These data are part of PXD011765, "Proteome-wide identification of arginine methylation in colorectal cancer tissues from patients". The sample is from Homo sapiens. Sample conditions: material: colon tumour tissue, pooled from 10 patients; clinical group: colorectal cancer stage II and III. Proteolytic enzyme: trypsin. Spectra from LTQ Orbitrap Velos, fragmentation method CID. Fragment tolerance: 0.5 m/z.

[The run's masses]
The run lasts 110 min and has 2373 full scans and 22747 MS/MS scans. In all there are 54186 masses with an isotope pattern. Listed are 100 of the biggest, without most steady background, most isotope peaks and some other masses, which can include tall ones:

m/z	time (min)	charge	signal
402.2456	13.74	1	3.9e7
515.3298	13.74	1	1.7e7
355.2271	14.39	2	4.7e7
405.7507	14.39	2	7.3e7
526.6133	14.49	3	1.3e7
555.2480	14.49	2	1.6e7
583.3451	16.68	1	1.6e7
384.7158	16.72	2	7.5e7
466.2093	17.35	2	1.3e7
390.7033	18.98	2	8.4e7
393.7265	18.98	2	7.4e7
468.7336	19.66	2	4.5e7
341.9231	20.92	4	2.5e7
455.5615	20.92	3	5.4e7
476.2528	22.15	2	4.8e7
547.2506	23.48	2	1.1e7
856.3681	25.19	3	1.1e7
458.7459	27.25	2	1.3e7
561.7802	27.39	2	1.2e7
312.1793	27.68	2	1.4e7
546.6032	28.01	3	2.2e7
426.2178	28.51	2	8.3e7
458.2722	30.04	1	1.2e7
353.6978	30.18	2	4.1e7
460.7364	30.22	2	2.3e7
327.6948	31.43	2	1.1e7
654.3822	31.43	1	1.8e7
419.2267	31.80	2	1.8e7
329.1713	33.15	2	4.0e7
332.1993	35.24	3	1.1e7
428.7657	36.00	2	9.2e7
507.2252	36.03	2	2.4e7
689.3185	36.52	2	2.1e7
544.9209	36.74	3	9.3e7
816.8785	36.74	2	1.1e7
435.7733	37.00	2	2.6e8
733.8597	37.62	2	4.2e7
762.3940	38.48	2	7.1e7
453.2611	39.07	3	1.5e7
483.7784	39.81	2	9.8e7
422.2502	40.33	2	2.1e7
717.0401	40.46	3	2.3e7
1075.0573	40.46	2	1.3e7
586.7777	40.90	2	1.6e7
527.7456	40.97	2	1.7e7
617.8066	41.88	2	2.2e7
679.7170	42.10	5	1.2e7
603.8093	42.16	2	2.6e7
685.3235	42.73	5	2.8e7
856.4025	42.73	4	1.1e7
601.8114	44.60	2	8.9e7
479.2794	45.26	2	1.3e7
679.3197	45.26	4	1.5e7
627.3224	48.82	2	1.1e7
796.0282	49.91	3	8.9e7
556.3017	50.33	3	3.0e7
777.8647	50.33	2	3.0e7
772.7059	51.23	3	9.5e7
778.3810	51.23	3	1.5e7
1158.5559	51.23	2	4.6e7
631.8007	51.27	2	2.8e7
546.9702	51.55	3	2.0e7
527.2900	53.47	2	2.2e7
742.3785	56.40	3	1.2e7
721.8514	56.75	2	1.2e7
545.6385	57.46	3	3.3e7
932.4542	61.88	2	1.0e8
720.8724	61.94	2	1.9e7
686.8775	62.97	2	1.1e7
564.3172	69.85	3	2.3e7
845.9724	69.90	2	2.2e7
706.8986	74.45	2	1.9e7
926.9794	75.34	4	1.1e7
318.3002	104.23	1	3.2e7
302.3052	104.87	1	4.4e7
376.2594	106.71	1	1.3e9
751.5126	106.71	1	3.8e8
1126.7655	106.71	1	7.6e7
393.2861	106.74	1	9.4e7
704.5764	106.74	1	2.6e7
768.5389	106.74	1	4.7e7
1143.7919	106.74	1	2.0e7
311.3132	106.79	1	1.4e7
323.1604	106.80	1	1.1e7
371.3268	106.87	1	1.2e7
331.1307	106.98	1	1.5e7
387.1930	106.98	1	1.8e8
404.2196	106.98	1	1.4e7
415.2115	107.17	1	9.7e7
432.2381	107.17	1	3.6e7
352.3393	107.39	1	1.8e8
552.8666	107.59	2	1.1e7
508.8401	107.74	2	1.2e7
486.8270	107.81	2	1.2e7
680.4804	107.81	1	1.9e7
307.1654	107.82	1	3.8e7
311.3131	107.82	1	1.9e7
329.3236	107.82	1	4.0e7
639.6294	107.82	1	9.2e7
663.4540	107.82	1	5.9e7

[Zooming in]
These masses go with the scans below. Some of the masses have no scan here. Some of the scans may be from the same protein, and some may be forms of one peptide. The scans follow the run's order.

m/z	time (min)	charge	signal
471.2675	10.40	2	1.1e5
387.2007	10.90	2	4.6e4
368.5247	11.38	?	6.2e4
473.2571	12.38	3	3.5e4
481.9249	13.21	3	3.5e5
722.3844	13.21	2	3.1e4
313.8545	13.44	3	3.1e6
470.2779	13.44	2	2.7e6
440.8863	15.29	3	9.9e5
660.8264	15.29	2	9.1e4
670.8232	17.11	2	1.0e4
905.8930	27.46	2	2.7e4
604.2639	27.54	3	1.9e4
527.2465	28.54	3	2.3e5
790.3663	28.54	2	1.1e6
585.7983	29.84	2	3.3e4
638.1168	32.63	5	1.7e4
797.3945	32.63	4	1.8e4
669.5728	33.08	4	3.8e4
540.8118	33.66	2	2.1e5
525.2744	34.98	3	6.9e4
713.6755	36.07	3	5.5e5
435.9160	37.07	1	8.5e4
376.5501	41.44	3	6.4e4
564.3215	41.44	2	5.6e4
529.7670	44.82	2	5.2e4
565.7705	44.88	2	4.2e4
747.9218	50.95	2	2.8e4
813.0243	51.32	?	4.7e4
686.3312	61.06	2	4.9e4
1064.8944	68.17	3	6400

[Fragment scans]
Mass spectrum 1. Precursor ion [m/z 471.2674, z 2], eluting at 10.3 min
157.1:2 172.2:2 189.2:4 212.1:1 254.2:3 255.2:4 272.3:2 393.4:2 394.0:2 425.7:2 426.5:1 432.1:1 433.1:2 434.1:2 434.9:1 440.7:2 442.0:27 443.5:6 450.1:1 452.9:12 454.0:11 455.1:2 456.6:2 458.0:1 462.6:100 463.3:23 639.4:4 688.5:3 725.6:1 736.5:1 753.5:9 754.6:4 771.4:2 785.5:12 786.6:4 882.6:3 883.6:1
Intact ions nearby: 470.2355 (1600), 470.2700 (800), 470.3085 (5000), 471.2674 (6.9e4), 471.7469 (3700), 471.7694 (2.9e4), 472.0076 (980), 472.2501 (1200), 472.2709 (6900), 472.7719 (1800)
Annotation:
y1	189.2
y6	688.5
y7	785.5
y7 2+	393.4
b2	254.2
b6	639.4
b7	753.5
precursor-H2O 2+	462.6
b7 13C	754.6
y7 13C	786.6
What it could be: {"RPAQSVNR[+14.0157]": 0.98}

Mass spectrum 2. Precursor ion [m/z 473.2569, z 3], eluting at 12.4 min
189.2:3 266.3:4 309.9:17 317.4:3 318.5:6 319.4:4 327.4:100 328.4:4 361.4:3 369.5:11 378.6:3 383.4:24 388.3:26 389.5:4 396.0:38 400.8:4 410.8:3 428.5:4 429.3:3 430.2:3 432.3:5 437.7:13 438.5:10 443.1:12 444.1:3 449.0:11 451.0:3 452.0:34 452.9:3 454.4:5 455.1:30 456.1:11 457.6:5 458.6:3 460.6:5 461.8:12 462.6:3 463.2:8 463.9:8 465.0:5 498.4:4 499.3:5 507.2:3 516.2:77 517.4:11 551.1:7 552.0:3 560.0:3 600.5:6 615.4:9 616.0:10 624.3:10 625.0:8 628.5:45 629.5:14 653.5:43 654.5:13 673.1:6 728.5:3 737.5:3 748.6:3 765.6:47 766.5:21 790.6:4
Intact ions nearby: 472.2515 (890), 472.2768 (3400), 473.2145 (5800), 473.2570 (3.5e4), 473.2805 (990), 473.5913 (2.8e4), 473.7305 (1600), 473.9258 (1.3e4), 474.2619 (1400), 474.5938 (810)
Annotation:
y1	189.2
y2	317.4
y3	388.3
y5	653.5
y5 2+	327.4
y6	790.6
y6 2+	396.0
y10 2+	551.1
y11 2+	624.3
b4	432.3
b6	628.5
b7	765.6
b7 2+	383.4
b8 2+	452.0
b11 2+	615.4
y4-H2O	498.4
y4-NH3	499.3
b9 2+ or y4	516.2
y3 13C	389.5
b6 13C	629.5
y5 13C	654.5
b7 13C	766.5
What it could be: {"R[+14.0157]FGGPVHHQAQR[+14.0157]": 0.90}

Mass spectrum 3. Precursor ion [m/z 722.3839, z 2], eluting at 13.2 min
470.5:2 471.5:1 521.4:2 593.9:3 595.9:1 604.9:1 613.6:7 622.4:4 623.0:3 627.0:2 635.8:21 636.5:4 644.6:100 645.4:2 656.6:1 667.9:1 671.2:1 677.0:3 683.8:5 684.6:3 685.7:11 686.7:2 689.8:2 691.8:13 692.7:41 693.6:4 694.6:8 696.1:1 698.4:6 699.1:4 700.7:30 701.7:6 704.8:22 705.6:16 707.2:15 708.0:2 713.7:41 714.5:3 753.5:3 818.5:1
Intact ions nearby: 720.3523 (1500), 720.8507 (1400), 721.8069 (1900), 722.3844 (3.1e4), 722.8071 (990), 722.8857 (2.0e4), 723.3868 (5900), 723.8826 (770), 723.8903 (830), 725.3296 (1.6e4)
Annotation:
y12 2+	644.6
b7	753.5
b6-NH3	622.4
precursor-H2O 2+	713.7
What it could be: {"RPAQSVNR[+14.0157]GGMTR": 0.85, "another sequence or form": 0.15}

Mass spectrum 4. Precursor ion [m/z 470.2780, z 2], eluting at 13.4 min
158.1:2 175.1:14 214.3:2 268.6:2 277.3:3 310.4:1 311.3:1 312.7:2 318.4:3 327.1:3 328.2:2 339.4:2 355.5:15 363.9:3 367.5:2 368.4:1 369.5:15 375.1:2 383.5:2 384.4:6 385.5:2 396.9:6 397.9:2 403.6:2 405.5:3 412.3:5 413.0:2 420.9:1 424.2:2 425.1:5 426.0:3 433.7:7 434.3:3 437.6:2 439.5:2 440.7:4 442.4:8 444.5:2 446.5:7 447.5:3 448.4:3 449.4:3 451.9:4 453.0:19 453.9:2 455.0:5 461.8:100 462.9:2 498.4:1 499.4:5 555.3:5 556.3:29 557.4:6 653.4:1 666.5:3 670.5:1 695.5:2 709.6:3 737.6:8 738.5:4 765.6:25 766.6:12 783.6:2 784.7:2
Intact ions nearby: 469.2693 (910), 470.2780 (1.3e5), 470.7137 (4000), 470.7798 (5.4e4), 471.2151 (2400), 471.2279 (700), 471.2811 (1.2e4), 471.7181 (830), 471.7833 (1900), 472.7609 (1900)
Annotation:
y1	175.1
y4	442.4
y5	499.4
y6	556.3
b2	214.3
b3	384.4
b6	555.3
b8	765.6
y7-NH3	709.6
y6 13C	557.4
b8 13C	766.6
What it could be: {"VNR[+14.0157]GGGPIR": 0.99}

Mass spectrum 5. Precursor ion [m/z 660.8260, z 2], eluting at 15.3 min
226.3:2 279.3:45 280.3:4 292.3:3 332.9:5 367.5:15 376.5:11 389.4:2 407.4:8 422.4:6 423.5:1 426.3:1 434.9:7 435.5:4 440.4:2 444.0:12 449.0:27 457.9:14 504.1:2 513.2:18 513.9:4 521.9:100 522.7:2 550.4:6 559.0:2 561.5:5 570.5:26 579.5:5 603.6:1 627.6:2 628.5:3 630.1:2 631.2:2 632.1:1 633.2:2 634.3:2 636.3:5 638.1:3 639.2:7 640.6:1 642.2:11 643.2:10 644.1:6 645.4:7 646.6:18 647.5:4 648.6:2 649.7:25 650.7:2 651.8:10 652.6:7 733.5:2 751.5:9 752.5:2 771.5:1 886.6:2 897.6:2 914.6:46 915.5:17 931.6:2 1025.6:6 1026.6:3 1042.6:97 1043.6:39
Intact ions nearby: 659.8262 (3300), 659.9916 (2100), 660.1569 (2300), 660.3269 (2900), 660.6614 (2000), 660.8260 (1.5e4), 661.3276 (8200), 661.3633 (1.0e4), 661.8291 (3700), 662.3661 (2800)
Annotation:
y2	279.3
y3	407.4
y4	570.5
b4	422.4
b5	550.4
b7	751.5
b7 2+	376.5
b8	914.6
b8 2+	457.9
b9	1042.6
b9 2+	521.9
b7-H2O	733.5
b7-H2O 2+	367.5
b8-NH3	897.6
b8-H2O 2+	449.0
b9-NH3	1025.6
precursor-H2O 2+	651.8
b4 13C	423.5
b7 13C	752.5
b8 13C	915.5
b9-NH3 13C	1026.6
b9 13C	1043.6
What it could be: {"R[+14.0157]GGHQNSYKPY": 0.99}

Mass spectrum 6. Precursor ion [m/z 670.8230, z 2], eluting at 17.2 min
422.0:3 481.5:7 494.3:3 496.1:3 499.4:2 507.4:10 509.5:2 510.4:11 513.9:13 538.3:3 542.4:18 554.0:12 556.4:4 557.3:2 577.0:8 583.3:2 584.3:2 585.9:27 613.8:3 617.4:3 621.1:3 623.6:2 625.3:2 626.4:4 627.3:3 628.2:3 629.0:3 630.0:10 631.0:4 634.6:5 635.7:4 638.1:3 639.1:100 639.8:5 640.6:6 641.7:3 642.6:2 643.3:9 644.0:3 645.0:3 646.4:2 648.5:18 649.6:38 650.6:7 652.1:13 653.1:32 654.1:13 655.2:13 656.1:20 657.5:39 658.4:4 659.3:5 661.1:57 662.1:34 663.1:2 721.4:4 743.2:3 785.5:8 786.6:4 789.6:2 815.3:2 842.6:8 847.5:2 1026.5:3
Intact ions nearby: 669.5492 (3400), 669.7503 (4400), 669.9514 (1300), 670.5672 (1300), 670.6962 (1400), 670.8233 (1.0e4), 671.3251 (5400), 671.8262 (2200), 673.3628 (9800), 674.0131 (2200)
Annotation:
y4	494.3
y7	785.5
y8	842.6
y10	1026.5
y10 2+	513.9
y11 2+	542.4
y12 2+	585.9
b6	499.4
b7	556.4
b10	847.5
b7-H2O	538.3
b7 13C	557.3
y7 13C	786.6
What it could be: {"GLSGPSGPGHM[+15.9949]ASR[+14.0157]": 0.99}

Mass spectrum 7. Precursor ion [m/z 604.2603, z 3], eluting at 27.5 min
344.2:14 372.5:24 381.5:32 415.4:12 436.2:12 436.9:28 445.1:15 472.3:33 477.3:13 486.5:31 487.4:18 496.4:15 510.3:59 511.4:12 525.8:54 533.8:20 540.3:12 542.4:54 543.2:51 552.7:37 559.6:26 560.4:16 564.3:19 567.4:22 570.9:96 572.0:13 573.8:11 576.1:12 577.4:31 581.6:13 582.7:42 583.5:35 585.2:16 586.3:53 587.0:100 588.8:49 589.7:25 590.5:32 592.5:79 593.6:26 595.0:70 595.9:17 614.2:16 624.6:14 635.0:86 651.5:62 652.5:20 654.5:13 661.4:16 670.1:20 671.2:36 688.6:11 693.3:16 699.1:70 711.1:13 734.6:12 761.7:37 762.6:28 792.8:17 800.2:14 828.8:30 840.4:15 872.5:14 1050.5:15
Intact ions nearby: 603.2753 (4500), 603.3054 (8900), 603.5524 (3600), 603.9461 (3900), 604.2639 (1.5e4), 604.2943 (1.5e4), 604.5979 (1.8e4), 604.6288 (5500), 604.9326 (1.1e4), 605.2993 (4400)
Annotation:
y5	564.3
y6	661.4
y9	872.5
y9 2+	436.9
y12 2+	542.4
y13 2+	570.9
y15 2+	635.0
y17 2+	699.1
y18 2+	734.6
b3	344.2
b5	472.3
b7	614.2
b8	671.2
b15 2+	576.1
b16 2+	624.6
What it could be: {"[+42.0106]-ADDAGAAGGPGGPGGPGM[+15.9949]GNR[+14.0157]": 0.90}

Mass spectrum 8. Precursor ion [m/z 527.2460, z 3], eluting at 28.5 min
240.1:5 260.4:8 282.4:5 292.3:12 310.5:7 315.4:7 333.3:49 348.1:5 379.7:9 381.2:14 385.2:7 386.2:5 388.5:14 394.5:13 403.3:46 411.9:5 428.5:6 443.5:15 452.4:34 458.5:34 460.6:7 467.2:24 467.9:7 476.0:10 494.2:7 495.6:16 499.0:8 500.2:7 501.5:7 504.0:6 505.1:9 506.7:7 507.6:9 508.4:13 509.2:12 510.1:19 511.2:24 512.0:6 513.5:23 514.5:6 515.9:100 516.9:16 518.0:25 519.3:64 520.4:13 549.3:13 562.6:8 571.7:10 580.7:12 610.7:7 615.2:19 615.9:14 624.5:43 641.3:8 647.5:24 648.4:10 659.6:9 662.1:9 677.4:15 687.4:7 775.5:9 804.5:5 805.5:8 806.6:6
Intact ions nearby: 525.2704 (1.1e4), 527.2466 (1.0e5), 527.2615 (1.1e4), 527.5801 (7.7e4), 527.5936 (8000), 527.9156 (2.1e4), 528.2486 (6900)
Annotation:
y3	333.3
y4	519.3
y4 2+	260.4
y5	647.5
y6	775.5
y6 2+	388.5
y7 2+	452.4
y9 2+	580.7
y10 2+	662.1
b4	549.3
b5	677.4
b6	805.5
b9 2+	624.5
b2-H2O	240.1
b7-H2O 2+	458.5
b11-H2O 2+	687.4
b6 2+ or b3-H2O	403.3
y4 13C	520.4
y5 13C	648.4
b6 13C	806.6
What it could be: {"EQYQQQQQWGSR[+14.0157]": 0.99}

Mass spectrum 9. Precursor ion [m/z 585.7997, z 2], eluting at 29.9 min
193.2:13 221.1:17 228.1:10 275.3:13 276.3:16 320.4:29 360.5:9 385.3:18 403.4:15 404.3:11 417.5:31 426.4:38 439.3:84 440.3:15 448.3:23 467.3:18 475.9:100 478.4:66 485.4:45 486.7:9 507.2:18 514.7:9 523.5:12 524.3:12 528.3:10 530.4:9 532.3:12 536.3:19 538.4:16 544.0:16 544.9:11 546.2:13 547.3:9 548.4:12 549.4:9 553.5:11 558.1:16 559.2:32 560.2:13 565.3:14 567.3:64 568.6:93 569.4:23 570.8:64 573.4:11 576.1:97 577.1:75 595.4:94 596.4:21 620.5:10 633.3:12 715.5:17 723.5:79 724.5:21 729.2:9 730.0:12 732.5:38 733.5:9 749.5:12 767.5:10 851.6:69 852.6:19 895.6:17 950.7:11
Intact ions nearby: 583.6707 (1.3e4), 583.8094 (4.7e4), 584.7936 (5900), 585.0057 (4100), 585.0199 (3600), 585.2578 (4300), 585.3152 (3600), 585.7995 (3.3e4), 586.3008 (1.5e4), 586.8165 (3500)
Annotation:
y2	276.3
y3	439.3
y4	538.4
y5	595.4
y6	723.5
y7	851.6
y7 2+	426.4
y8	950.7
y8 2+	475.9
b2	221.1
b3	320.4
b4	448.3
b6	633.3
b7	732.5
b8	895.6
b7-NH3	715.5
a2	193.2
y3 13C	440.3
y5 13C	596.4
y6 13C	724.5
b7 13C	733.5
y7 13C	852.6
What it could be: {"GYVQQGVYSR[+14.0157]": 0.99}

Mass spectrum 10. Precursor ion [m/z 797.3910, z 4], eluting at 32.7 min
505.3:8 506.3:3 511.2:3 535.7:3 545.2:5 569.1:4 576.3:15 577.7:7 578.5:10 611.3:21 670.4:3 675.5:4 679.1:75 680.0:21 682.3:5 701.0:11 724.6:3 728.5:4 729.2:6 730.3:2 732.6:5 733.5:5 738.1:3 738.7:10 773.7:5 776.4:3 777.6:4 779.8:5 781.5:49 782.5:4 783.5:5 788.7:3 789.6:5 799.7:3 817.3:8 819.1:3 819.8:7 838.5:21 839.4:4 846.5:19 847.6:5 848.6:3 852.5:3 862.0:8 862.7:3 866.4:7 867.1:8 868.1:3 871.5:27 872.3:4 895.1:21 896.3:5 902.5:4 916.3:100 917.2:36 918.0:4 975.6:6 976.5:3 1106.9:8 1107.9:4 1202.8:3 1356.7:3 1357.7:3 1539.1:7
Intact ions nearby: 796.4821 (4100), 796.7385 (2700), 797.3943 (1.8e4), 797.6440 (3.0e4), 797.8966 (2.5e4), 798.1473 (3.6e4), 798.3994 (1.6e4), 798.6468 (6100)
Annotation:
y4	505.3
y5	576.3
y6	675.5
y8	789.6
y9	846.5
y10	975.6
y13	1202.8
y15	1356.7
y15 2+	679.1
b18 2+	817.3
b20 2+	916.3
b20 3+	611.3
b25 2+	1106.9
b26 3+	781.5
b30 3+	871.5
b31 3+	895.1
y4 13C	506.3
y9 13C	847.6
y10 13C	976.5
y15 13C	1357.7
What it could be: {"GGVAGR[+14.0157]GGFAQGGHSQGHVVPGGGLEGGGVASQDR": 0.90}

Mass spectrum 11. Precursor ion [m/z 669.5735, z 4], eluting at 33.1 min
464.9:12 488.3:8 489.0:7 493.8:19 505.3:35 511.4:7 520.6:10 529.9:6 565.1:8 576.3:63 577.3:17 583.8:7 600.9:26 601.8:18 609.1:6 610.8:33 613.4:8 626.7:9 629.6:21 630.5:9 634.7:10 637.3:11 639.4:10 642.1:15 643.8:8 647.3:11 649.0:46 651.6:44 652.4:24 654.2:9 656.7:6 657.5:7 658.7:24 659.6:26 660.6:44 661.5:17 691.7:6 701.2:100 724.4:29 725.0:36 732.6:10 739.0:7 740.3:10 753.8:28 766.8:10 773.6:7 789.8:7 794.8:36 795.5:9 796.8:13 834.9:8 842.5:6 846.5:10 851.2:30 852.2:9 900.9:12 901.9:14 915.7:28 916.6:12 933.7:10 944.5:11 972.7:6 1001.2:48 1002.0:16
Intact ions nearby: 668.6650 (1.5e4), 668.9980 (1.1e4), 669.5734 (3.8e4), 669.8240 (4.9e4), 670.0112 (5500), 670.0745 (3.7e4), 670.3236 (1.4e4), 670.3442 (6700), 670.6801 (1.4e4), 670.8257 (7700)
Relative to scan 10, the neutral mass is about 511.27 Da lighter. The peaks in common include that scan's y4 and y5. Shifted by that mass, divided by the ion's charge: that scan's b20 2+ to 660.6 (b14 2+ here), b25 2+ to 851.2 (b19 2+ here).
Annotation:
y4	505.3
y5	576.3
y19 3+	583.8
b14 2+	660.6
b18 2+	794.8
b19 2+	851.2
b20 2+	915.7
b22 2+	972.7
b22 3+	649.0
b23 2+	1001.2
b13 2+ or b20 3+	610.8
y22 3+ or b24 3+	701.2
y9 or y18 2+	846.5
y5 13C	577.3
What it could be: {"GGFAQGGHSQGHVVPGGGLEGGGVASQDR": 0.99}

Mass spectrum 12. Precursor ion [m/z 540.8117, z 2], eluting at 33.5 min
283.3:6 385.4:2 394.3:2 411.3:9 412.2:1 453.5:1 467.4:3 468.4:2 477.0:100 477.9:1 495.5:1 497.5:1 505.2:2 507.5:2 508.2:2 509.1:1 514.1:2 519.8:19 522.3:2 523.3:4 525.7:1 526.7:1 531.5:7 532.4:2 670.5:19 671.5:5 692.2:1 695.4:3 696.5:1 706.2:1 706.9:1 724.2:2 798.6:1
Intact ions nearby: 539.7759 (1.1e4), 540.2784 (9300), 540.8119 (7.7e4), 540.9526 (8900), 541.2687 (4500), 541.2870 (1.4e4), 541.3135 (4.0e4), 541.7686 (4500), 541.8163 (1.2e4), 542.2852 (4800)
Annotation:
y6	670.5
y9 2+	477.0
b4	283.3
b5	411.3
b5-NH3	394.3
b5 13C	412.2
y6 13C	671.5
What it could be: {"GAPGQPGTILR[+14.0157]": 0.90}

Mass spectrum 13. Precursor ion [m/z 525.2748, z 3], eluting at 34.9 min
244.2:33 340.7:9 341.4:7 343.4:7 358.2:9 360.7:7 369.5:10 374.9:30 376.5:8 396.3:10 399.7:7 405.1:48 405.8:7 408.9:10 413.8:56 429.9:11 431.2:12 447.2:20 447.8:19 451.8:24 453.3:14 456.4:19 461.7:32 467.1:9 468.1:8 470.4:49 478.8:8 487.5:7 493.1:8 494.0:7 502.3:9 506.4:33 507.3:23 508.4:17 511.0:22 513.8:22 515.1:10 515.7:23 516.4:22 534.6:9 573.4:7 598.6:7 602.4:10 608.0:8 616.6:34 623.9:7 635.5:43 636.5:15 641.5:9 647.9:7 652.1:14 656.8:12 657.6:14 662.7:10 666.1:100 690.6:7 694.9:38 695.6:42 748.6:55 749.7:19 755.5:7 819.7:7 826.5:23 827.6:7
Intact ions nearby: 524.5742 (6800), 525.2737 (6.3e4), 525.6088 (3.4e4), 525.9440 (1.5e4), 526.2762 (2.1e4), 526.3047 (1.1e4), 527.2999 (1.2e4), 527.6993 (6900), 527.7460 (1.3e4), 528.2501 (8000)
Annotation:
y2	244.2
y3	343.4
y4	506.4
y5	635.5
y6	748.6
y6 2+	374.9
y7	819.7
y15 2+	694.9
b8	641.5
b10	755.5
b11	826.5
b11 2+	413.8
b14 2+	616.6
b15 2+	666.1
b4-NH3	396.3
b9-H2O 2+	340.7
b12 2+ or b5	470.4
y5 13C	636.5
y6 13C	749.7
b11 13C	827.6
What it could be: {"GQGR[+14.0157]GGGGGGALEYVPK": 0.99}

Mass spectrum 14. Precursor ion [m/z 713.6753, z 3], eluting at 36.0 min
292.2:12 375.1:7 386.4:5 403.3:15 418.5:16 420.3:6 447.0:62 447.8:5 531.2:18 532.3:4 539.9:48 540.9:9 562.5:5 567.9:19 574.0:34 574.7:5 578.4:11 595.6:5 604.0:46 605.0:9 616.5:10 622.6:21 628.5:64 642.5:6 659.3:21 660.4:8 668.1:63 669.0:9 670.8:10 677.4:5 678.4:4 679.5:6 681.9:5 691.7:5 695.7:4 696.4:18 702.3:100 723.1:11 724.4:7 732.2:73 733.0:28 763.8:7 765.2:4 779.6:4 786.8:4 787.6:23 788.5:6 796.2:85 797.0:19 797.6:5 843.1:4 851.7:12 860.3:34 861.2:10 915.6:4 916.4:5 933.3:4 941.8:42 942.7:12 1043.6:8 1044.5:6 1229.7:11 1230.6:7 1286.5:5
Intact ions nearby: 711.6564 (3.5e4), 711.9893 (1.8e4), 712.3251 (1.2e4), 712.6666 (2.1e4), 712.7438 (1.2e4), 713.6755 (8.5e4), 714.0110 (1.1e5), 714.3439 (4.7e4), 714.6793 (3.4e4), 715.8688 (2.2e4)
Compared with scan 8, the neutral mass is about 559.29 Da heavier. Recurring here: scan 8's b5. Shifted by that mass, divided by the ion's charge: scan 8's y4 2+ to 539.9 (y10 2+ here), y6 2+ to 668.1 (y12 2+ here), y7 2+ to 732.2 (y13 2+ here), y9 2+ to 860.3 (y15 2+ here), y10 2+ to 941.8 (y16 2+ here).
Annotation:
y6	578.4
y8 2+	418.5
y9 2+	447.0
y10 2+	539.9
y11 2+	604.0
y12 2+	668.1
y13 2+	732.2
y14 2+	796.2
y15 2+	860.3
y15 3+	574.0
y16 2+	941.8
y16 3+	628.5
y17 3+	670.8
b5	677.4
b7	933.3
b11 2+	696.4
y13-H2O 2+	723.1
b7-NH3	916.4
b10-H2O	1286.5
What it could be: {"EQYQQQQQWGSR[+14.0157]GGFAGR[+14.0157]": 0.85, "another sequence or form": 0.15}

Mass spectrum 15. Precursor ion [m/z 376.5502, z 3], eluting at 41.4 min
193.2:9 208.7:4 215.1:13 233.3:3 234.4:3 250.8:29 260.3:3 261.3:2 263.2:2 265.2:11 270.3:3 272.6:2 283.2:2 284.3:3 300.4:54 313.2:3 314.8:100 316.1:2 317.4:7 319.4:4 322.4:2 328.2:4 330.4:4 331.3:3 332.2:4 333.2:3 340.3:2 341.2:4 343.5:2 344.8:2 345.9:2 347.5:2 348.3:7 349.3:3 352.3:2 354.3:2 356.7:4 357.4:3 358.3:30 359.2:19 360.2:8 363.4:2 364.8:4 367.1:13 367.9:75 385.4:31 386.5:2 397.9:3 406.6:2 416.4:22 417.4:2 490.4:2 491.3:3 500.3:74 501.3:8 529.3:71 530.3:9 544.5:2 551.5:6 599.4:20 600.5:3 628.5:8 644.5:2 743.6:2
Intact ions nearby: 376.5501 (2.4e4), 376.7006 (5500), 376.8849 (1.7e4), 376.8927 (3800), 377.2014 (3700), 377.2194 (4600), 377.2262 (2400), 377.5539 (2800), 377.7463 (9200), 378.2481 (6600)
Annotation:
y3	385.4
y3 2+	193.2
y4	500.3
y4 2+	250.8
y5	599.4
y5 2+	300.4
b4	416.4
b5	529.3
b5 2+	265.2
b6	628.5
b6 2+	314.8
b7	743.6
y3 13C	386.5
b4 13C	417.4
y4 13C	501.3
b5 13C	530.3
y5 13C	600.5
What it could be: {"R[+14.0157]GGMIVDPLR": 0.90}

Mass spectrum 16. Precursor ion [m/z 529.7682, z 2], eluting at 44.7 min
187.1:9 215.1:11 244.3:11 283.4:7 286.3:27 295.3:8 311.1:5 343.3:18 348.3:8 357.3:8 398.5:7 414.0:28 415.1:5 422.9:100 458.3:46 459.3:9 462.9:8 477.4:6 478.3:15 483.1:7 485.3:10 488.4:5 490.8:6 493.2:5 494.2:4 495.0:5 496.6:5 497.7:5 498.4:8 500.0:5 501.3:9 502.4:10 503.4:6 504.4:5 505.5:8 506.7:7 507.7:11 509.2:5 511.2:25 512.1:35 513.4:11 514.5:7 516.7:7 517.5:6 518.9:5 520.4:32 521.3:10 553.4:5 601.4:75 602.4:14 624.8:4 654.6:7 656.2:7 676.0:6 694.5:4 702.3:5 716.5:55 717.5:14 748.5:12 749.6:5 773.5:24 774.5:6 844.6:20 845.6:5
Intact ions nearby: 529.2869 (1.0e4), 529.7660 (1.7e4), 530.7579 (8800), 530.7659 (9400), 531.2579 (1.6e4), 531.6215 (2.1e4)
Annotation:
y2	286.3
y3	357.3
y5	601.4
y6	716.5
y7	844.6
y7 2+	422.9
b2	215.1
b3	343.3
b4	458.3
b7	773.5
y7-H2O 2+	414.0
a2	187.1
precursor-H2O 2+	520.4
b4 13C	459.3
y5 13C	602.4
y6 13C	717.5
b7 13C	774.5
y7 13C	845.6
What it could be: {"DVQDPFAPR[+14.0157]": 0.99}

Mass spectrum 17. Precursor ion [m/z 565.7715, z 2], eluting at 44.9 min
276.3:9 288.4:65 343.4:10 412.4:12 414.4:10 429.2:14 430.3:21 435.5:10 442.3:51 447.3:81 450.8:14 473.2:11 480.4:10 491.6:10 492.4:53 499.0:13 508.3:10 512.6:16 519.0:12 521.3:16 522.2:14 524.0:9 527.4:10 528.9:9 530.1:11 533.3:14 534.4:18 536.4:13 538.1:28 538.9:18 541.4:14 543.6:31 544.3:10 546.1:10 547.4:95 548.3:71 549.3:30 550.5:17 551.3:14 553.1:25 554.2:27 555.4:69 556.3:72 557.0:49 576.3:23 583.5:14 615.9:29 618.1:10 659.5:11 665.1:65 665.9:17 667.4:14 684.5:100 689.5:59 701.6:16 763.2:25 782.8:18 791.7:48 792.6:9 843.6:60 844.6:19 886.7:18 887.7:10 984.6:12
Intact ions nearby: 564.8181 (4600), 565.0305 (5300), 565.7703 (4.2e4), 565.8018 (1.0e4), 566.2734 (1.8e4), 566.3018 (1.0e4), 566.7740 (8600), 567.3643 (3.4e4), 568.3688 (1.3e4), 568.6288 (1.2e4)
Annotation: none
What it could be: none found

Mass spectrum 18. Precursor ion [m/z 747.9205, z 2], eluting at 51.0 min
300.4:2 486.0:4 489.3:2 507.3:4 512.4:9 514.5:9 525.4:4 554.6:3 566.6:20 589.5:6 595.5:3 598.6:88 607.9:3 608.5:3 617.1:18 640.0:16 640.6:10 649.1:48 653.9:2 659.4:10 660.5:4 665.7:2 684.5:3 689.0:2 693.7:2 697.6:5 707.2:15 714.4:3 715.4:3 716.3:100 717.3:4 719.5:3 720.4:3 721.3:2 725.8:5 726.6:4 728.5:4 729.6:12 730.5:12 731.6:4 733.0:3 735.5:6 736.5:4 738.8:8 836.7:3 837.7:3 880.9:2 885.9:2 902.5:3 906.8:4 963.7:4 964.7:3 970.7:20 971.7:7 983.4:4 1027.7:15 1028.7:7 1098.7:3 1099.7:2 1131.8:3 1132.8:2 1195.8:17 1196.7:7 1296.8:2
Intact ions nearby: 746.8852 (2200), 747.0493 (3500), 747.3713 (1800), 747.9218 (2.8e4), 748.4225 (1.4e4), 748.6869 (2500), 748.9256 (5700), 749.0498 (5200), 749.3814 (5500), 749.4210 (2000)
Annotation:
y4	512.4
y5	659.4
y8	970.7
y8 2+	486.0
y9	1027.7
y9 2+	514.5
y10	1098.7
y11	1195.8
y11 2+	598.6
y12	1296.8
y12 2+	649.1
y13 2+	697.6
b3	300.4
b6	525.4
y12-H2O 2+	640.0
b6-H2O	507.3
precursor-H2O 2+	738.8
y5 13C	660.5
y8 13C	971.7
y9 13C	1028.7
y10 13C	1099.7
y11 13C	1196.7
What it could be: {"TPTPAGPTIM[+15.9949]PLIR[+14.0157]": 0.98}

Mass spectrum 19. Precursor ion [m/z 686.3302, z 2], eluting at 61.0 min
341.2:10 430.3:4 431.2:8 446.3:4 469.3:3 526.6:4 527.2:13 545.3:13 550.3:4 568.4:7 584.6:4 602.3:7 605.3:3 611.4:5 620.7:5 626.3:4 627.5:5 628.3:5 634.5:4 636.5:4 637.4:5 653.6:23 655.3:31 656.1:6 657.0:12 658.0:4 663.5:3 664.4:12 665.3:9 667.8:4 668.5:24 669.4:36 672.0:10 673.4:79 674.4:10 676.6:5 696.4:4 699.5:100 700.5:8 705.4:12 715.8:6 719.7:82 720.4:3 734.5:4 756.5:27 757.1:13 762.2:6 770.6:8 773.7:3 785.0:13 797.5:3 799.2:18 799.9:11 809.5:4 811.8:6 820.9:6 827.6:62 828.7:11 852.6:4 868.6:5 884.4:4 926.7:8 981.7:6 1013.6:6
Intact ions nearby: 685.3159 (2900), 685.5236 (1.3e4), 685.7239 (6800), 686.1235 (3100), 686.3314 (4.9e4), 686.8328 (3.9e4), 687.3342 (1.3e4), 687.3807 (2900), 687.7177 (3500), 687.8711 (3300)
Annotation:
y7	699.5
y8	770.6
y9	827.6
y10	926.7
y11	1013.6
b4	446.3
b7	673.4
b10	884.4
b3-H2O	341.2
b5-H2O	527.2
b7-H2O	655.3
b5 or y5	545.3
b7-H2O 13C	656.1
b7 13C	674.4
y7 13C	700.5
y9 13C	828.7
What it could be: {"GDWSVGAPGGVQEI": 0.99}

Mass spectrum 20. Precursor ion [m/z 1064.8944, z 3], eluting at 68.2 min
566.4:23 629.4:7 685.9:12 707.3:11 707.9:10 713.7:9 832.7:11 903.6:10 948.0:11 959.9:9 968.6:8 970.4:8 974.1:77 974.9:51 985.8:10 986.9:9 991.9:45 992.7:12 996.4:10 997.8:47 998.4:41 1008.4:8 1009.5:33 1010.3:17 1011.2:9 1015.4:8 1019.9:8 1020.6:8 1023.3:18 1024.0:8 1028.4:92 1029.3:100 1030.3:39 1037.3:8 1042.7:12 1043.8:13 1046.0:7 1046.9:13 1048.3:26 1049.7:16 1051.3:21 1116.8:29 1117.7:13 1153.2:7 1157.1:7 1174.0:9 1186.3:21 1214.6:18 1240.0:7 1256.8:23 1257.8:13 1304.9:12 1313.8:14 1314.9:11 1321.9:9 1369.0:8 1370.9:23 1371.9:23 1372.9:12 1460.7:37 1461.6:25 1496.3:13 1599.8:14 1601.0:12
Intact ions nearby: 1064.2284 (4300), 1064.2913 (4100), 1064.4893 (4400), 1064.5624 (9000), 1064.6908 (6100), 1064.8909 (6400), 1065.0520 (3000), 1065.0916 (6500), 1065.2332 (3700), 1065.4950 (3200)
Annotation:
y5	566.4
y11	1256.8
y12	1313.8
y13	1370.9
y19 2+	1009.5
y29 3+	998.4
b14 2+ or y13 2+	685.9
y11 13C	1257.8
y12 13C	1314.9
y13 13C	1371.9
What it could be: {"TVAPSTCSKPTCPPPELLGGPSVFIFPPKPK": 0.80, "another sequence or form": 0.20}

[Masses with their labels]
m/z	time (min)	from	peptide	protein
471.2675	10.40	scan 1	RPAQSVNR[+14.0157]	ALYREF
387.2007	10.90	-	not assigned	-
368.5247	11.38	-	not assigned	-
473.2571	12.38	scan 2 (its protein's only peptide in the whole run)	R[+14.0157]FGGPVHHQAQR[+14.0157]	ELAVL1 (rests on one peptide)
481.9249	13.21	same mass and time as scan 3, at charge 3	RPAQSVNR[+14.0157]GGMTR	ALYREF
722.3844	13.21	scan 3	RPAQSVNR[+14.0157]GGMTR	ALYREF
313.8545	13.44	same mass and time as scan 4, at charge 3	VNR[+14.0157]GGGPIR	ALYREF
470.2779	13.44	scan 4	VNR[+14.0157]GGGPIR	ALYREF
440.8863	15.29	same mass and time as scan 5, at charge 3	R[+14.0157]GGHQNSYKPY	HNRNPD
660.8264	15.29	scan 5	R[+14.0157]GGHQNSYKPY	HNRNPD
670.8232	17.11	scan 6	GLSGPSGPGHM[+15.9949]ASR[+14.0157]	SAFB2
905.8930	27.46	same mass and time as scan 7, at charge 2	[+42.0106]-ADDAGAAGGPGGPGGPGM[+15.9949]GNR[+14.0157]	RPS2
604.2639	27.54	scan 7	[+42.0106]-ADDAGAAGGPGGPGGPGM[+15.9949]GNR[+14.0157]	RPS2
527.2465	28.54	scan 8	EQYQQQQQWGSR[+14.0157]	HNRNPD
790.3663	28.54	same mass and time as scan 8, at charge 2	EQYQQQQQWGSR[+14.0157]	HNRNPD
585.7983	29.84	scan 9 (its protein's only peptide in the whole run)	GYVQQGVYSR[+14.0157]	ZMIZ2 (rests on one peptide)
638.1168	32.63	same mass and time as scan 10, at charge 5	GGVAGR[+14.0157]GGFAQGGHSQGHVVPGGGLEGGGVASQDR	SAFB2
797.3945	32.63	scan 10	GGVAGR[+14.0157]GGFAQGGHSQGHVVPGGGLEGGGVASQDR	SAFB2
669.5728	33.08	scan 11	GGFAQGGHSQGHVVPGGGLEGGGVASQDR	SAFB2
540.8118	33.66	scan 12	GAPGQPGTILR[+14.0157]	HCFC1
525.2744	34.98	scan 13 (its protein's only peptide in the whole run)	GQGR[+14.0157]GGGGGGALEYVPK	REXO1 (rests on one peptide)
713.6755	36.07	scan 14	EQYQQQQQWGSR[+14.0157]GGFAGR[+14.0157]	HNRNPD
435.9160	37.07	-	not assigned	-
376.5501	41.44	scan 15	R[+14.0157]GGMIVDPLR	PSMF1
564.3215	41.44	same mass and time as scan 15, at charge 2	R[+14.0157]GGMIVDPLR	PSMF1
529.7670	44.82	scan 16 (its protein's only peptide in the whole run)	DVQDPFAPR[+14.0157]	TCEAL3 (or a close relative) (rests on one peptide)
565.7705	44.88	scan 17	not assigned	-
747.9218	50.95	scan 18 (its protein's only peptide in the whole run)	TPTPAGPTIM[+15.9949]PLIR[+14.0157]	QKI (rests on one peptide)
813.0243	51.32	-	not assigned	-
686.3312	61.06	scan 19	GDWSVGAPGGVQEI	FUBP3
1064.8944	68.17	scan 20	TVAPSTCSKPTCPPPELLGGPSVFIFPPKPK (uncertain)	-

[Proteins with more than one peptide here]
- Scans 1, 3 and 4: 3 peptides of THO complex subunit 4 (ALYREF, Q86V81). These scans cover residues 48-56 and 190-202 of its 257 residues.
- Scans 5, 8 and 14: 3 peptides of Heterogeneous nuclear ribonucleoprotein D0 (HNRNPD, Q14103). These scans cover residues 261-278 and 345-355 of its 355 residues.
- Scans 6, 10 and 11: 3 peptides of Scaffold attachment factor B2 (SAFB2, Q14151). These scans cover residues 884-932 of its 953 residues.